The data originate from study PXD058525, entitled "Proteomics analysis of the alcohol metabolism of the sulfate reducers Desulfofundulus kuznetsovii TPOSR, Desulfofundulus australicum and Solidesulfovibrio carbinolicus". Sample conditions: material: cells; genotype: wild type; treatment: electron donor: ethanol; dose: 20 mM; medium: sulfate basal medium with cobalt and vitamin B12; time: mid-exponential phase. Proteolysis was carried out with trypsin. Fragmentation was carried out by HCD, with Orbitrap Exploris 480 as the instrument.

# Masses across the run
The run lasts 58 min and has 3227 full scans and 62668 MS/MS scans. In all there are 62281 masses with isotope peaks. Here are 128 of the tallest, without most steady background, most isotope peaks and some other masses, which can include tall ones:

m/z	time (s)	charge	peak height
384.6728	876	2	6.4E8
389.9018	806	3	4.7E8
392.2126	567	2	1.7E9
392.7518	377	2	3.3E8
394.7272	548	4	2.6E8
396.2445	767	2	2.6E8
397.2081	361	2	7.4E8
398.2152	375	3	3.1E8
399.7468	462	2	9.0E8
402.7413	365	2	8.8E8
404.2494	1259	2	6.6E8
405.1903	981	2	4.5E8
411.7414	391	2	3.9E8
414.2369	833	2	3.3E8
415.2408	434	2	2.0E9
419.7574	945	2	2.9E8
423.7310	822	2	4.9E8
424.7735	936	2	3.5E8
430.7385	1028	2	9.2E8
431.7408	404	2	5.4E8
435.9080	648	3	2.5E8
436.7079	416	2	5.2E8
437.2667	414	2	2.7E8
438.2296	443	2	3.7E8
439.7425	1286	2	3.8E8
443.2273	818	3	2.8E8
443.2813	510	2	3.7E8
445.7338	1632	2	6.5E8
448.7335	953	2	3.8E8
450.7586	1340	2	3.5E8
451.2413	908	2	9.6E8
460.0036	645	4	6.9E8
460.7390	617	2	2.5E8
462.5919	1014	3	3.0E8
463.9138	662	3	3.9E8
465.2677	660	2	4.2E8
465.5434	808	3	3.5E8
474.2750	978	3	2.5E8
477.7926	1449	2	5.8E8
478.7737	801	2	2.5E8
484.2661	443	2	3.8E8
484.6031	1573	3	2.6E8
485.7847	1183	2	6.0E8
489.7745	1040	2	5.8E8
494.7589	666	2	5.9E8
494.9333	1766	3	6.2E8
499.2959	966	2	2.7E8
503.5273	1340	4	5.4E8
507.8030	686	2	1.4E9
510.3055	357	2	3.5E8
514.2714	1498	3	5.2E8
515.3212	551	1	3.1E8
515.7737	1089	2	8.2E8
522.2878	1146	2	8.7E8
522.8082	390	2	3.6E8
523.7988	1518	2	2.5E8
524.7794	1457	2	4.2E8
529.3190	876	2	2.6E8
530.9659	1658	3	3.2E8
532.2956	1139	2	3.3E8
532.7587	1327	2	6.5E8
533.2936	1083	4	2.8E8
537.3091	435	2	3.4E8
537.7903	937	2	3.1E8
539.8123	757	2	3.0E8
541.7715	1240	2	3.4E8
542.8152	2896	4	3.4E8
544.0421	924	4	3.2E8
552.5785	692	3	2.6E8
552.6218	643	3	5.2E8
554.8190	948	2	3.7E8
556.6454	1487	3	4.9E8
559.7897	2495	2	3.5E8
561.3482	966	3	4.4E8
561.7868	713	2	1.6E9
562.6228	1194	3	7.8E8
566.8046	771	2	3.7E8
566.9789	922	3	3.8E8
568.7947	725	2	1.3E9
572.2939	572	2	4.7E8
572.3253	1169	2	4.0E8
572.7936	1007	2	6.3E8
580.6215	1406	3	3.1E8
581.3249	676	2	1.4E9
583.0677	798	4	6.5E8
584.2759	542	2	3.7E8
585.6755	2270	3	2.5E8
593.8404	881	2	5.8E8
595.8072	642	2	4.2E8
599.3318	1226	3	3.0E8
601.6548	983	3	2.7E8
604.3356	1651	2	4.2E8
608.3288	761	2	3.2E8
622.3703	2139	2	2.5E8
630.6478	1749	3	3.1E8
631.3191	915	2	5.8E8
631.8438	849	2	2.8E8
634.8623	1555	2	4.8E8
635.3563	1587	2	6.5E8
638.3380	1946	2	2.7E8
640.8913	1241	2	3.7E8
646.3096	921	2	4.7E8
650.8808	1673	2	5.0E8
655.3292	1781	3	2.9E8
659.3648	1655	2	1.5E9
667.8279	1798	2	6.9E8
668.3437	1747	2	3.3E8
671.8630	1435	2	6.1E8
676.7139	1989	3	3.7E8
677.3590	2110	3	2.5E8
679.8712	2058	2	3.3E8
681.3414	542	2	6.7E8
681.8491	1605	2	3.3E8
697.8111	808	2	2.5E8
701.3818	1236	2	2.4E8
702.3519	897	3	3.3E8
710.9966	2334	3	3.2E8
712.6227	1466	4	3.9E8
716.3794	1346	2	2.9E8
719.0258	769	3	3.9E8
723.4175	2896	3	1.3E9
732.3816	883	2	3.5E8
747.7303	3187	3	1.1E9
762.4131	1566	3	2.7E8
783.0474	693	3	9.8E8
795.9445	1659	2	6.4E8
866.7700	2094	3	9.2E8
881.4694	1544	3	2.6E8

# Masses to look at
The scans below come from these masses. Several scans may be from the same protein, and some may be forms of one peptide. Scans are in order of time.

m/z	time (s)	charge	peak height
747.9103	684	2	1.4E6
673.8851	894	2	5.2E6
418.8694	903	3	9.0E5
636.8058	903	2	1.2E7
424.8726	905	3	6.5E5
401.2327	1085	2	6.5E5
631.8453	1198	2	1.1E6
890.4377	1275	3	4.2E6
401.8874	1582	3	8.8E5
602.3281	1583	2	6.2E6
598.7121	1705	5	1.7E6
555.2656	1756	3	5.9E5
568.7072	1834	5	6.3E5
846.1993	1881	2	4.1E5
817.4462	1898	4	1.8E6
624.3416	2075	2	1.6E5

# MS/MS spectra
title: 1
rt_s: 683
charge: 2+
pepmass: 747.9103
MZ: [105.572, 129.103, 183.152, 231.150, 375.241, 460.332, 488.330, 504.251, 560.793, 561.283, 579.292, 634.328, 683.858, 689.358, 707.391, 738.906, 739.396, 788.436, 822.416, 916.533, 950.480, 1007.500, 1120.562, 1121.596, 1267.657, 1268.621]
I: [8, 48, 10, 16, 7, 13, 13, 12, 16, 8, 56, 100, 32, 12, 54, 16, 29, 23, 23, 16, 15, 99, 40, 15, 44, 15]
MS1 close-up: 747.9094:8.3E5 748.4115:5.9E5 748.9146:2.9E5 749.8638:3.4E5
Fragment ions: y5 (579.292); y6 +K (707.391); y7 +D (822.416); y8 +Q (950.480); y9 +G (1007.500); y9 2+ (504.251); y10 2+ +L (560.793); y11 +F (1267.657); y11 2+ (634.328); y12 2+ +V (683.858); b3 +KVF (375.241); b4 +L (488.330); b7 +GQD (788.436); b8 +K (916.533); y5-H2O (561.283); a4 (460.332); precursor-H2O 2+ (738.906); precursor-NH3 2+ (739.396)
Top candidate: KVFLGQDKPGYSR
Match confidence: secure, 99%
From: Alanine--tRNA ligase (alaS, A0A4P6HHZ8, Solidesulfovibrio carbinolicus)

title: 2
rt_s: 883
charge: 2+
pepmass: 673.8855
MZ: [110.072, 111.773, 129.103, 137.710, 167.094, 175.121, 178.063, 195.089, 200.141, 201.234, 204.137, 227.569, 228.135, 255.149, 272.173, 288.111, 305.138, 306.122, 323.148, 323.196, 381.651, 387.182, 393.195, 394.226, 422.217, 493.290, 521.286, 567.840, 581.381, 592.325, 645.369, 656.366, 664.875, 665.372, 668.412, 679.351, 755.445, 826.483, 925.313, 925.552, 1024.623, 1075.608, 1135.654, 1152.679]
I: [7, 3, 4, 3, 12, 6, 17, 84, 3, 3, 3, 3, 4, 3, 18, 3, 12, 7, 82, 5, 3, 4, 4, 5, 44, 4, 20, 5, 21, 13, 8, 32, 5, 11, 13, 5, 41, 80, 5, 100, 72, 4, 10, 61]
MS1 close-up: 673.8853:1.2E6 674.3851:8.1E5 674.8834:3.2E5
Fragment ions: y1 +R (175.121); y2 +P (272.173); y5 +PLV (581.381); y6 +S (668.412); y7 +S (755.445); y8 +A (826.483); y9 +V (925.552); y10 +V (1024.623); y11 +Q (1152.679); y12 2+ +H (645.369); b2 +GH (195.089); b3 +Q (323.148); b4 +V (422.217); b5 +V (521.286); b6 +A (592.325); b7 +S (679.351); y2-NH3 (255.149); y11-NH3 (1135.654); y11-H2O 2+ (567.840); b3-H2O (305.138); b3-NH3 (306.122); a2 (167.094); a5 (493.290); precursor-H2O 2+ (664.875); precursor-NH3 2+ (665.372); internal QV-CO (200.141); internal QV (228.135); imm(H) (110.072)
Top candidate: GHQVVASSPLVPR
Match confidence: secure, 99%
From: Alanine--tRNA ligase (alaS, A0A4P6HHZ8, Solidesulfovibrio carbinolicus)

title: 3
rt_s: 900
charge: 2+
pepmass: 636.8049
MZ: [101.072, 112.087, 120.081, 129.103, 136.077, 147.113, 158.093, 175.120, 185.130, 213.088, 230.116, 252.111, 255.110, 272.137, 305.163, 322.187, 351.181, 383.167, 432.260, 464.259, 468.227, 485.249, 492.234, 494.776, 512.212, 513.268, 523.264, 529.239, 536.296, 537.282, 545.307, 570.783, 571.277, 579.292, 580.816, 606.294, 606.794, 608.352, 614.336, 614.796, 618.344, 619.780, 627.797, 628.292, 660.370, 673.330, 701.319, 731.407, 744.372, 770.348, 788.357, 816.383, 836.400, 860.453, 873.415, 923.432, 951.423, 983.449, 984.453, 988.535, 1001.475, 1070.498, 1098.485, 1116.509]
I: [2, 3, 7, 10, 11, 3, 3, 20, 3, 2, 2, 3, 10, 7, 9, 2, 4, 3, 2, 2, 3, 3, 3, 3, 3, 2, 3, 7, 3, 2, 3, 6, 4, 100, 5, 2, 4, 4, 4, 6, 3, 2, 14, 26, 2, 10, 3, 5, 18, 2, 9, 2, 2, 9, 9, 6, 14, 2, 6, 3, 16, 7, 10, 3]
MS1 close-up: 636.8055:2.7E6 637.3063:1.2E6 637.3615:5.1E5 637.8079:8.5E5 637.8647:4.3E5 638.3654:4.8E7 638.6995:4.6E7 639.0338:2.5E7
Fragment ions: y1 +R (175.120); y2 +F (322.187); y3 +Y (485.249); y5 +TS (673.330); y6 +A (744.372); y7 +E (873.415); y8 +Q (1001.475); y9 2+ +R (579.292); b2 +DR (272.137); b4 +QE (529.239); b6 +AT (701.319); b7 +S (788.357); b8 +Y (951.423); b9 +F (1098.485); y1-NH3 (158.093); y2-NH3 (305.163); y3-NH3 (468.227); y8-NH3 (984.453); y8-H2O 2+ (492.234); y9-NH3 2+ (570.783); b2-NH3 (255.110); b3-NH3 (383.167); b4-NH3 (512.212); b7-H2O (770.348); a8 (923.432); a9 (1070.498); precursor-H2O 2+ (627.797); precursor-NH3 2+ (628.292); imm(Q) (101.072); imm(R-NH3) (112.087); imm(F) (120.081); imm(Y) (136.077)
Top candidate: DRQEATSYFR
Match confidence: secure, 99%
From: Cytochrome C (C3Y92_10325, A0A4P6I1E5, Solidesulfovibrio carbinolicus)

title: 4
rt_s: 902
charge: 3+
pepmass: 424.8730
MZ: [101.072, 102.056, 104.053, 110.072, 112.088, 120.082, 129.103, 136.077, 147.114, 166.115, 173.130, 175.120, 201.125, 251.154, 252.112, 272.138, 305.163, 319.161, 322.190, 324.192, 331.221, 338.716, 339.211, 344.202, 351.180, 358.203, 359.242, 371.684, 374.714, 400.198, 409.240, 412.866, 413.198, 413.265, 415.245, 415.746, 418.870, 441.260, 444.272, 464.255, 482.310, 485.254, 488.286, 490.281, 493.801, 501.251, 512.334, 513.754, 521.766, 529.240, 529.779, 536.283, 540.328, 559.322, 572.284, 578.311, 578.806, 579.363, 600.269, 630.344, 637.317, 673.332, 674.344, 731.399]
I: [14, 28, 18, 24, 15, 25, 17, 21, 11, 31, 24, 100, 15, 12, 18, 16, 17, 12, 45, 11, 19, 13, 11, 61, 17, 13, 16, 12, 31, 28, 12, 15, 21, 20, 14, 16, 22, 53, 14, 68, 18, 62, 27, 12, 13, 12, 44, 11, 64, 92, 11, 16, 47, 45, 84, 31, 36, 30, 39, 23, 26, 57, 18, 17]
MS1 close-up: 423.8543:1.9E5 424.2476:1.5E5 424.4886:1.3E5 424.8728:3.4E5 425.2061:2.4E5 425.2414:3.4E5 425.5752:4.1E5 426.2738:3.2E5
The same neutral mass as scan 3, in a different charge state and at about the same time. Recurring here: that scan's b2, b4, y1, y2, y3 and y5.
Fragment ions: y1 +R (175.120); y2 +F (322.190); y3 +Y (485.254); y4 +S (572.284); y5 +T (673.332); b2 +DR (272.138); b3 +Q (400.198); b4 +E (529.240); b5 +A (600.269); y2-NH3 (305.163); precursor-H2O 3+ (418.870); imm(Q) (101.072); imm(E) (102.056); imm(R-NH3) (112.088); imm(F) (120.082); imm(Y) (136.077)
Top candidate: DRQEATSYFR
Match confidence: secure, 99%
From: Cytochrome C (C3Y92_10325, A0A4P6I1E5, Solidesulfovibrio carbinolicus)

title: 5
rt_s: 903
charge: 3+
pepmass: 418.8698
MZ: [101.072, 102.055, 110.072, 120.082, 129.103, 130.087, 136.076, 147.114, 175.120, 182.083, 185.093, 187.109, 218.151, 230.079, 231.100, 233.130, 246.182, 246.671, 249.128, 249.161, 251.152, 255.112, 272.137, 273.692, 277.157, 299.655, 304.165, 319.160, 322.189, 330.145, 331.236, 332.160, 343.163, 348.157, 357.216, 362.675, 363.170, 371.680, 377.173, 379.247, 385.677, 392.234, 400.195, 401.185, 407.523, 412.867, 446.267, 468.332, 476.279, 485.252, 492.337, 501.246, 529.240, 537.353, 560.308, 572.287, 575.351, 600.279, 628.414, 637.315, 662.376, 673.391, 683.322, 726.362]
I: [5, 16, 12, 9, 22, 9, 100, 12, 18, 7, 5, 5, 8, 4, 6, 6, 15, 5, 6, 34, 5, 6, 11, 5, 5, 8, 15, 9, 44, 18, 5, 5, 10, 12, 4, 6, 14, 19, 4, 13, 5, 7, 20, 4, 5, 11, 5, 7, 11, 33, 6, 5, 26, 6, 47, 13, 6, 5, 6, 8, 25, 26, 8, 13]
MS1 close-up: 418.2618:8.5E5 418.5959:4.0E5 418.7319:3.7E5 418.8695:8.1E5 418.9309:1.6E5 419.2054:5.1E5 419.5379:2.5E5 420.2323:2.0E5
Against scan 3, the neutral mass is about 18.01 Da lighter. The peaks in common include that scan's b2, b4, y1, y2 and y3. Moved by the same mass: scan 3's b6 to 683.322, y6 to 726.362.
Fragment ions: y1 +R (175.120); y2 +F (322.189); y3 +Y (485.252); y4 +S (572.287); y6 +AT[-18.0106] (726.362); b2 +DR (272.137); b3 +Q (400.195); b4 +E (529.240); b5 +A (600.279); b6 +T[-18.0106] (683.322); b7 2+ +S (385.677); y5-H2O (637.315); y5-H2O 2+ (319.160); b2-NH3 (255.112); a4 (501.246); precursor-H2O 3+ (412.867); imm(Q) (101.072); imm(E) (102.055); imm(F) (120.082); imm(Y) (136.076)
Top candidate: DRQEAT[-18.0106]SYFR
Match confidence: probable, 90%
From: Cytochrome C (C3Y92_10325, A0A4P6I1E5, Solidesulfovibrio carbinolicus)

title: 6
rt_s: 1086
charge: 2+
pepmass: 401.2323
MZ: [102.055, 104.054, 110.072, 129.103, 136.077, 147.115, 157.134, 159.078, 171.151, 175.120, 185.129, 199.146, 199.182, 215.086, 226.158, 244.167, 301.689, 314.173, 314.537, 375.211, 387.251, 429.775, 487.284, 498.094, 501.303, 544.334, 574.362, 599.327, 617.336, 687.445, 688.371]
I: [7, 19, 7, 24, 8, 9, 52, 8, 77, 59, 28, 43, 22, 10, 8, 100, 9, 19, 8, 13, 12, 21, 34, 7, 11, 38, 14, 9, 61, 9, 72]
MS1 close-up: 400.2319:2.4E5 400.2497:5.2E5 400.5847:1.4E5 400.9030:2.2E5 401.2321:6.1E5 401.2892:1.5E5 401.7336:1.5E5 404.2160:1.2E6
Fragment ions: y1 +K (147.115); y2 +P (244.167); y3 +M (375.211); y5 +EL (617.336); y6 +A (688.371); b2 +LA (185.129); b3 +E (314.173); y1-H2O (129.103); y2-H2O (226.158); y5-H2O (599.327); a2 (157.134); imm(E) (102.055); imm(M) (104.054)
Top candidate: LAELMPK
Match confidence: probable, 95%
From: histidine kinase (C3Y92_19160, A0A4P6HR74, Solidesulfovibrio carbinolicus)

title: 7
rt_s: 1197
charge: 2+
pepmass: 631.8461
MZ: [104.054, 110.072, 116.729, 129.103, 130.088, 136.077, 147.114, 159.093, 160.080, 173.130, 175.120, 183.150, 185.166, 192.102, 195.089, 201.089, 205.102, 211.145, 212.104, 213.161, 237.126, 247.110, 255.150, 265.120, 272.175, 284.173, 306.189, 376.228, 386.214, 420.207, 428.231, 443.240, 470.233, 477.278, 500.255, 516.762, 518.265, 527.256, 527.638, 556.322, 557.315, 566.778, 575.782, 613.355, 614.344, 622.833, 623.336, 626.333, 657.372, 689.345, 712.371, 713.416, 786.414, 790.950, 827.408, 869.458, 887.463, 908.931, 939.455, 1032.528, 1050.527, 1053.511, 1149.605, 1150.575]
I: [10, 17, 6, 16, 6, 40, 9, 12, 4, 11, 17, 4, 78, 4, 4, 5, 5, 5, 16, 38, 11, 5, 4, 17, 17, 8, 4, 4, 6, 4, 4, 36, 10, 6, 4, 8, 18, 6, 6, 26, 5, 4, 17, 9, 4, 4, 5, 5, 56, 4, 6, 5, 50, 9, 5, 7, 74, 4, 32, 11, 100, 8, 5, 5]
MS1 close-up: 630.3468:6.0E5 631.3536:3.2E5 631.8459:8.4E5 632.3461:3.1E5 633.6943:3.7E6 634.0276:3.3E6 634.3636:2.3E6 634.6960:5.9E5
Fragment ions: y1 +R (175.120); y2 +P (272.175); y3 +N (386.214); y4 +G (443.240); y5 +I (556.322); y6 +T (657.372); y7 +E (786.414); y8 +T (887.463); y9 +Y (1050.527); y10 +V (1149.605); b2 +LV (213.161); b3 +Y (376.228); b4 +T (477.278); y2-NH3 (255.150); y8-H2O (869.458); y9-H2O (1032.528); y9-H2O 2+ (516.762); b6-H2O (689.345); a2 (185.166); precursor-H2O 2+ (622.833); precursor-NH3 2+ (623.336); internal NP (212.104); internal YT-CO (237.126); internal YT-H2O (247.110); internal YT (265.120); imm(Y) (136.077)
Top candidate: LVYTETIGNPR
Match confidence: secure, 99%
From: O-acetylhomoserine aminocarboxypropyltransferase (C3Y92_16640, A0A4V0YR70, Solidesulfovibrio carbinolicus)

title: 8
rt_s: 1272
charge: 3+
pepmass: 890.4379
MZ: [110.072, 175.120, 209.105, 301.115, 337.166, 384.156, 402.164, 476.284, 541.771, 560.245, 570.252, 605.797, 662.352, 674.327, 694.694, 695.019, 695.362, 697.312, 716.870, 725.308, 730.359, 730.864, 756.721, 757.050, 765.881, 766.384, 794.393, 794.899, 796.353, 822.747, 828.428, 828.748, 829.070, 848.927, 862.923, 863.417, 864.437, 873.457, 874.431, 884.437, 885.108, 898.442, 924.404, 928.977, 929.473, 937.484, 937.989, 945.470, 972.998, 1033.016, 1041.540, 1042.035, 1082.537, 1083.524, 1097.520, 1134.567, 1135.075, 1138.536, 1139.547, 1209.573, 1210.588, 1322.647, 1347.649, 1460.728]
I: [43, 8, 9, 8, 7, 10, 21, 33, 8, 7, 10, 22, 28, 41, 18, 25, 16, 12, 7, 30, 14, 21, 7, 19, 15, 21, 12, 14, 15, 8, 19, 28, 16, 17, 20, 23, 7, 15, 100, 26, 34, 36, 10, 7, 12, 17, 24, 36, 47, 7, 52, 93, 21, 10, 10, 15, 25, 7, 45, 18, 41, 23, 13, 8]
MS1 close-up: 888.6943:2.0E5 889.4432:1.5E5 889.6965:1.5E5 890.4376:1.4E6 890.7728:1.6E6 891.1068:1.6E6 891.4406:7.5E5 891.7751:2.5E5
Fragment ions: y1 +R (175.120); y4 +TLS (476.284); y6 +AD (662.352); y8 +PD (874.431); y9 +A (945.470); y10 +H (1082.537); y10 2+ (541.771); y11 +G (1139.547); y12 +A (1210.588); y12 2+ (605.797); y13 +H (1347.649); y13 2+ (674.327); y14 +L (1460.728); y14 2+ (730.864); y15 2+ +A (766.384); y17 2+ +TL (873.457); y18 2+ +Q (937.484); y19 2+ +A (972.998); y20 2+ +H (1041.540); y21 2+ +W (1134.567); b3 +ADN (301.115); b4 +T (402.164); b6 +WH (725.308); b7 +A (796.353); b8 +Q (924.404); b10 +TL (1138.536); b11 +A (1209.573); b12 +L (1322.647); b13 2+ +H (730.359); b14 2+ +A (765.881); b15 2+ +G (794.393); b16 2+ +H (862.923); b17 2+ +A (898.442); b21 2+ (1097.520); y18-NH3 2+ (928.977); y20-NH3 2+ (1033.016); b4-H2O (384.156); a6 (697.312); precursor-H2O 3+ (884.437); internal HA (209.105); internal HAQ (337.166); imm(H) (110.072); b15 2+ iso1 (794.899); b16 2+ iso1 (863.417); y18-NH3 2+ iso1 (929.473); y18 2+ iso1 (937.989); y20 2+ iso1 (1042.035); y21 2+ iso1 (1135.075)
Top candidate: ADNTWHAQTLALHAGHAPDADTLSR
Match confidence: secure, 99%
From: O-acetylhomoserine aminocarboxypropyltransferase (C3Y92_16640, A0A4V0YR70, Solidesulfovibrio carbinolicus)

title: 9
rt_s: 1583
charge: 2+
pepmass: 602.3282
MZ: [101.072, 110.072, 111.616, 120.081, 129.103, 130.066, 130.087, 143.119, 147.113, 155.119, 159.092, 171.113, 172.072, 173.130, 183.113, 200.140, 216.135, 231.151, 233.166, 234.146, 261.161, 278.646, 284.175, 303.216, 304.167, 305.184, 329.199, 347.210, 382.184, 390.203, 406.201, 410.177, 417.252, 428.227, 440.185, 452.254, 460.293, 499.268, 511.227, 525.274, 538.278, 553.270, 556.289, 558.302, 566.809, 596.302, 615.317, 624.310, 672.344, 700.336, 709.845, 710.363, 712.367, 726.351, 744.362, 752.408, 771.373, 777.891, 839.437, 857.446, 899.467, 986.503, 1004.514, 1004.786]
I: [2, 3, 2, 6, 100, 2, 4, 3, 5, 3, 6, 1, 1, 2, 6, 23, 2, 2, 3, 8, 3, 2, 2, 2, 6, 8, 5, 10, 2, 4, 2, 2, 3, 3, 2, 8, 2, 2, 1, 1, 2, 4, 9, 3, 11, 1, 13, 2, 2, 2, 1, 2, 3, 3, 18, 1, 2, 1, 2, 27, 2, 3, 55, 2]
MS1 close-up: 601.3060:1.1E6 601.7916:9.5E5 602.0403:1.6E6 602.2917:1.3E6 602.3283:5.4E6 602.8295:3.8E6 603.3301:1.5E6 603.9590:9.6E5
Fragment ions: y1 +K (147.113); y2 +S (234.146); y3 +A (305.184); y4 +F (452.254); y5 +Y (615.317); y6 +E (744.362); y7 +L (857.446); y8 +F (1004.514); y9 2+ +K (566.809); b2 +AK (200.140); b3 +F (347.210); b4 +L (460.293); b6 +EY (752.408); b7 +F (899.467); y1-H2O (129.103); y1-NH3 (130.087); y2-H2O (216.135); y6-H2O (726.351); y7-H2O (839.437); y8-H2O (986.503); b2-NH3 (183.113); b3-H2O (329.199); internal FL-CO (233.166); internal FL (261.161); internal FLE (390.203); internal LEY (406.201); internal EYF (440.185); internal FLEY (553.270); imm(F) (120.081)
Top candidate: AKFLEYFASK
Match confidence: secure, 99%
From: Alanine--tRNA ligase (alaS, A0A4P6HHZ8, Solidesulfovibrio carbinolicus)

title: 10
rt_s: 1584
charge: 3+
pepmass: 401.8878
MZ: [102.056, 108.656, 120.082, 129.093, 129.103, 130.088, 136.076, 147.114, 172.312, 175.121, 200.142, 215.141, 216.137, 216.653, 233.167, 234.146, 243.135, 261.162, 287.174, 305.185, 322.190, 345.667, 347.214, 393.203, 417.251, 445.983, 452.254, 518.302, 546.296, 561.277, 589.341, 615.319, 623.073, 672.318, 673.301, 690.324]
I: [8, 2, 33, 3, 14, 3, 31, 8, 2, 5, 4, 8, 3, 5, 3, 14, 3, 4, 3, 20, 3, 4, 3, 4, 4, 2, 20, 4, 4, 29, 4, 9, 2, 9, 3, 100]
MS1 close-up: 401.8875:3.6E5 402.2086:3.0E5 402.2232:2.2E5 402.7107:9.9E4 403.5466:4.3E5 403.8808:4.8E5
Same neutral mass as scan 9, in a different charge state and at about the same time. The peaks in common include scan 9's b2, b3, y1, y2, y3, y4 and y5.
Fragment ions: y1 +K (147.114); y2 +S (234.146); y3 +A (305.185); y4 +F (452.254); y5 +Y (615.319); b2 +AK (200.142); b3 +F (347.214); b5 +LE (589.341); y1-H2O (129.103); y1-NH3 (130.088); y2-H2O (216.137); y3-H2O (287.174); internal LE-CO (215.141); internal FL-CO (233.167); internal LE (243.135); internal FL (261.162); internal KFLE (518.302); imm(E) (102.056); imm(F) (120.082); imm(Y) (136.076)
Top candidate: AKFLEYFASK
Match confidence: secure, 99%
From: Alanine--tRNA ligase (alaS, A0A4P6HHZ8, Solidesulfovibrio carbinolicus)

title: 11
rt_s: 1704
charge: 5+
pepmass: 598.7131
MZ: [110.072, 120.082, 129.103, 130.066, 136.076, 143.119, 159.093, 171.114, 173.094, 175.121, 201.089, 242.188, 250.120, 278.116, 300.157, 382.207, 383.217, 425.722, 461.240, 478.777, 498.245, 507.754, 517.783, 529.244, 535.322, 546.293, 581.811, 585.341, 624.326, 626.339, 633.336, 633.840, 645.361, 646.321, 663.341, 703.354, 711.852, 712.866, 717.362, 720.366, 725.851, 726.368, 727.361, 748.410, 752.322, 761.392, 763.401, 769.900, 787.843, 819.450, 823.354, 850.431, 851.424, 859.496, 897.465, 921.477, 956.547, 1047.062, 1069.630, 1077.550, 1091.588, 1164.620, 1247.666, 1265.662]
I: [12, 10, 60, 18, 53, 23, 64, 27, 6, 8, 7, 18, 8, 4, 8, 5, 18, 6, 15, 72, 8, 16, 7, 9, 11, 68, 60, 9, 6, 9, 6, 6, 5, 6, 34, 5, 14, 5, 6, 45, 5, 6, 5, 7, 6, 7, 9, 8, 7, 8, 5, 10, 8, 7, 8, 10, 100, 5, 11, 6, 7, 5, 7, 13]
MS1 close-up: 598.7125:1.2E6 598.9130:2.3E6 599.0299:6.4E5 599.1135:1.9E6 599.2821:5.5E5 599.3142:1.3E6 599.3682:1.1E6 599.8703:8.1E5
Fragment ions: y1 +R (175.121); y3 +HA (383.217); y4 +D (498.245); y5 +K (626.339); y6 +H (763.401); y6 2+ (382.207); y7 +S (850.431); y7 2+ (425.722); y8 +A (921.477); y8 2+ (461.240); y9 2+ +L (517.783); y10 +G (1091.588); y10 2+ (546.293); y11 2+ +A (581.811); y12 2+ +Y (663.341); y13 2+ +N (720.366); y14 2+ +V (769.900); y24 3+ (897.465); b2 +VA (171.114); b3 +E (300.157); b11 (1164.620); b12 +T (1265.662); b12 2+ (633.336); b13 2+ +W (726.368); y13-NH3 2+ (711.852); y14-NH3 2+ (761.392); b12-H2O 2+ (624.326); b13-H2O 2+ (717.362); a2 (143.119); internal AE-CO (173.094); internal AE (201.089); internal NY-CO (250.120); internal NY (278.116); imm(H) (110.072); imm(F) (120.082); imm(Y) (136.076); imm(W) (159.093); b12 2+ iso1 (633.840)
Top candidate: VAEFLEAHPAVTWVNYAGLASHKDHAR
Match confidence: secure, 99%
From: O-acetylhomoserine aminocarboxypropyltransferase (C3Y92_16640, A0A4V0YR70, Solidesulfovibrio carbinolicus)
Another precursor seems to contribute: KLPTLDILER/2 at m/z 599.37, with b2 (242.188); y5 (645.361); y7 (859.496); y8 (956.547); y9 (1069.630)

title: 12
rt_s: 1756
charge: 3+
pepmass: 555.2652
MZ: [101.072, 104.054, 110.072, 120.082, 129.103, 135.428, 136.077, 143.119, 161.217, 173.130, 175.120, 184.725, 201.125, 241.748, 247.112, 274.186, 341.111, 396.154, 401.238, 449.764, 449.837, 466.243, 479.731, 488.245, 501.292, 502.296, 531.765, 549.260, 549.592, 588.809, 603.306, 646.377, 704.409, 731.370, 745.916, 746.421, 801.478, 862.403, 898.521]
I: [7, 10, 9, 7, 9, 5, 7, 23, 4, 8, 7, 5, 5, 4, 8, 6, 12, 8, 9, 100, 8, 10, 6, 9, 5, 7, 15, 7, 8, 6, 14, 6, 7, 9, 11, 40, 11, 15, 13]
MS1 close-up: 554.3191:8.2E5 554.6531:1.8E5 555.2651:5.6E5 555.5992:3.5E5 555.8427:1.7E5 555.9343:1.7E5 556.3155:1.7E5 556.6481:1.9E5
Fragment ions: y1 +R (175.120); y4 +AGY (466.243); y5 +H (603.306); y6 +Q (731.370); y7 +M (862.403); y8 2+ +L (488.245); y9 2+ +S (531.765); y8-NH3 2+ (479.731); b3-NH3 (341.111); a1 (101.072); precursor-H2O 3+ (549.260); precursor-NH3 3+ (549.592); imm(M) (104.054); imm(H) (110.072); imm(Y) (136.077)
Top candidate: QNDMLSLMQHAGYR
Match confidence: secure, 99%
From: histidine kinase (C3Y92_19160, A0A4P6HR74, Solidesulfovibrio carbinolicus)

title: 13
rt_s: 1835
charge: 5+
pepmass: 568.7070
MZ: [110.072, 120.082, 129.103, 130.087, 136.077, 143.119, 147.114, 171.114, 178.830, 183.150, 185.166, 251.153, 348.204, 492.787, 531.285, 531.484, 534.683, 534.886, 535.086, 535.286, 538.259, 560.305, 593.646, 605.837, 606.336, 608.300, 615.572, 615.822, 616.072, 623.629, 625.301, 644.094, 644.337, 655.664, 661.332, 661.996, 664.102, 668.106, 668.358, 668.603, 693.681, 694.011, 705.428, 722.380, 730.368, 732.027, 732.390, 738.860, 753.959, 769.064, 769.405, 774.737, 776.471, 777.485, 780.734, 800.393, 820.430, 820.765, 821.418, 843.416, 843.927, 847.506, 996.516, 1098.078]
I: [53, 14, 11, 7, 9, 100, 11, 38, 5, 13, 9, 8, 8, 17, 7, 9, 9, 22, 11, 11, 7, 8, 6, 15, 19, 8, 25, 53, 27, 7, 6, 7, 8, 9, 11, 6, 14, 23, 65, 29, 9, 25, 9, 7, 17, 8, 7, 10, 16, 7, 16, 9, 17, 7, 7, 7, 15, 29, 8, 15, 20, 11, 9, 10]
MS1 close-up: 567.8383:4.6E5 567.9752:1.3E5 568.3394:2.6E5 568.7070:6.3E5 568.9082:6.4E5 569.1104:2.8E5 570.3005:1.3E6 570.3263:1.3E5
Fragment ions: y1 +K (147.114); y6 (705.428); y7 +A (776.471); y8 +A (847.506); y9 2+ +H (492.787); y11 2+ +PE (605.837); y17 2+ (996.516); y20 3+ +QTT (774.737); y21 3+ +H (820.430); y23 5+ +PI (534.683); b2 +AV (171.114); b11 2+ (606.336); y1-H2O (129.103); y1-NH3 (130.087); y13-H2O 2+ (732.390); a2 (143.119); internal PIH (348.204); imm(H) (110.072); imm(F) (120.082); imm(Y) (136.077); y23 5+ iso1 (534.886); y23 5+ iso2 (535.086); y23 5+ iso3 (535.286); y21 3+ iso1 (820.765)
Top candidate: AVPIHQTTSYLFRDPEHAANLFALK
Match confidence: probable, 90%
From: O-acetylhomoserine aminocarboxypropyltransferase (C3Y92_16640, A0A4V0YR70, Solidesulfovibrio carbinolicus)

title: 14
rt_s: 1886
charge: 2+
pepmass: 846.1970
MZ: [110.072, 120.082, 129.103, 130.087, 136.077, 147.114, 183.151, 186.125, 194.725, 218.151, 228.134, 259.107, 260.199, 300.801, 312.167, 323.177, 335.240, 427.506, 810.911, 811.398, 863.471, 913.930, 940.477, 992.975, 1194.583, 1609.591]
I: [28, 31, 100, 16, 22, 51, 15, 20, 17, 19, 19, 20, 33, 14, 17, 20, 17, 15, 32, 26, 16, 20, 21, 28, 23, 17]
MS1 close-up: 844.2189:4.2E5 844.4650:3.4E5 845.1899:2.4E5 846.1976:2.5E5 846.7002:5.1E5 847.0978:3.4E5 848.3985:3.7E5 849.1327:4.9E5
Fragment ions: nothing assigned
Top candidate: no reliable match

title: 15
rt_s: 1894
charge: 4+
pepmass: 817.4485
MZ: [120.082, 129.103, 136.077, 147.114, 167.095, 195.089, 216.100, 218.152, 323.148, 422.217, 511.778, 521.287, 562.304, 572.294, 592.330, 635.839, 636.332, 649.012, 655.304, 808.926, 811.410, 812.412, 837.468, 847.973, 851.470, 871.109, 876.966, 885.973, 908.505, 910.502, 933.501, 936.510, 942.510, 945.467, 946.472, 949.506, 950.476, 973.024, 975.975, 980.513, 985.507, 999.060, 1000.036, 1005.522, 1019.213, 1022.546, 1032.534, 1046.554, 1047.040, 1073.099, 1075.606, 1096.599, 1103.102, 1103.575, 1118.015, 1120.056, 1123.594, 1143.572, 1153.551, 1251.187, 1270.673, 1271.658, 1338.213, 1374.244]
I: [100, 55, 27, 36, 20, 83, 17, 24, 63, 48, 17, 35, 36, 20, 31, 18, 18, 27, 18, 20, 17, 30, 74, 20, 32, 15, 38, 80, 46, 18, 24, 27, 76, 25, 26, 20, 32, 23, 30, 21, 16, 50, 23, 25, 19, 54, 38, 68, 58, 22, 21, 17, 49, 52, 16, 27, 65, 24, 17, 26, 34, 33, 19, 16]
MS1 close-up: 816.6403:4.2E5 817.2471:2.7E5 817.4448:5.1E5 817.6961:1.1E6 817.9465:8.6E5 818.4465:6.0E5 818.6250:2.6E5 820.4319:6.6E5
Against scan 2, this peptide measures about 1920.01 Da heavier. Shared peaks include scan 2's b2, b3, b4, b5 and b6.
Fragment ions: y1 +K (147.114); y7 (837.468); y8 +A (908.505); y9 +N (1022.546); y9 2+ (511.778); y10 +T (1123.594); y10 2+ (562.304); y11 +F (1270.673); y11 2+ (635.839); y15 2+ (847.973); y19 2+ (1096.599); y22 2+ +PLV (1251.187); y24 2+ +SS (1338.213); b2 +GH (195.089); b3 +Q (323.148); b4 +V (422.217); b5 +V (521.287); b6 +A (592.330); b11 (1075.606); b17 2+ (885.973); b18 2+ +L (942.510); b19 2+ +L (999.060); y1-H2O (129.103); y9-NH3 (1005.522); b17-H2O 2+ (876.966); b18-H2O 2+ (933.501); a2 (167.095); internal TN (216.100); imm(F) (120.082)
Top candidate: GHQVVASSPLVPREDPTLLFTNAGMVQFKK
Match confidence: secure, 99%
From: Alanine--tRNA ligase (alaS, A0A4P6HHZ8, Solidesulfovibrio carbinolicus)

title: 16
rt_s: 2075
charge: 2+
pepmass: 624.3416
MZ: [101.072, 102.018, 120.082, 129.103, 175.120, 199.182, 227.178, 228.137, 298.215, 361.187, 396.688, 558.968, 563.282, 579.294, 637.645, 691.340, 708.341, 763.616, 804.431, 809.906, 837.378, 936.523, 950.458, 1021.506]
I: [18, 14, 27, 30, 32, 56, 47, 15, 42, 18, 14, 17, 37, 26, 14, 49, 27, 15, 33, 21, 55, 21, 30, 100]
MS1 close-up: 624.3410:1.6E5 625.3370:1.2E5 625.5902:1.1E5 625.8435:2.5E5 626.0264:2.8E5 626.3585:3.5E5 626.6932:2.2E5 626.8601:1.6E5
Fragment ions: y1 +R (175.120); y3 +AD (361.187); y5 +AF (579.294); y6 +E (708.341); y7 +E (837.378); y8 +L (950.458); y9 +A (1021.506); b2 +LL (227.178); b3 +A (298.215); a2 (199.182); imm(F) (120.082)
Top candidate: LLALEEAFADR
Match confidence: secure, 99%
From: histidine kinase (C3Y92_19160, A0A4P6HR74, Solidesulfovibrio carbinolicus)

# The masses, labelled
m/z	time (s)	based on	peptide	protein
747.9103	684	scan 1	KVFLGQDKPGYSR	alaS
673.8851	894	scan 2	GHQVVASSPLVPR	alaS
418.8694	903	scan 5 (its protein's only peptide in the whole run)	DRQEAT[-18.0106]SYFR	Cytochrome C (A0A4P6I1E5) (rests on one peptide)
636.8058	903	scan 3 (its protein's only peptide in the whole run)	DRQEATSYFR	Cytochrome C (A0A4P6I1E5) (rests on one peptide)
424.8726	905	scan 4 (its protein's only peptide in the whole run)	DRQEATSYFR	Cytochrome C (A0A4P6I1E5) (rests on one peptide)
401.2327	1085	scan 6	LAELMPK	histidine kinase (A0A4P6HR74)
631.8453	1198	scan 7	LVYTETIGNPR	O-acetylhomoserine aminocarboxypropyltransferase (A0A4V0YR70)
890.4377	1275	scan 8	ADNTWHAQTLALHAGHAPDADTLSR	O-acetylhomoserine aminocarboxypropyltransferase (A0A4V0YR70)
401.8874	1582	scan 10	AKFLEYFASK	alaS
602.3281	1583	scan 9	AKFLEYFASK	alaS
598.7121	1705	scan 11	VAEFLEAHPAVTWVNYAGLASHKDHAR	O-acetylhomoserine aminocarboxypropyltransferase (A0A4V0YR70)
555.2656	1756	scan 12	QNDMLSLMQHAGYR	histidine kinase (A0A4P6HR74)
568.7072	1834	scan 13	AVPIHQTTSYLFRDPEHAANLFALK	O-acetylhomoserine aminocarboxypropyltransferase (A0A4V0YR70)
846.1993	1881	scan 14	unlabelled	-
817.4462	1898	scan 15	GHQVVASSPLVPREDPTLLFTNAGMVQFKK	alaS
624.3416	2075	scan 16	LLALEEAFADR	histidine kinase (A0A4P6HR74)

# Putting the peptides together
- Scans 1, 2, 9, 10 and 15: 4 peptides of Alanine--tRNA ligase (alaS, A0A4P6HHZ8, Solidesulfovibrio carbinolicus). These scans cover residues 9-60 of its 880 residues.
- Scans 6, 12 and 16: 3 peptides of histidine kinase (C3Y92_19160, A0A4P6HR74, Solidesulfovibrio carbinolicus). These scans cover residues 14-24, 153-159 and 292-305 of its 501 residues.
- Scans 7, 8, 11 and 13: 4 peptides of O-acetylhomoserine aminocarboxypropyltransferase (C3Y92_16640, A0A4V0YR70, Solidesulfovibrio carbinolicus). These scans cover residues 2-51, 151-161 and 312-338 of its 436 residues.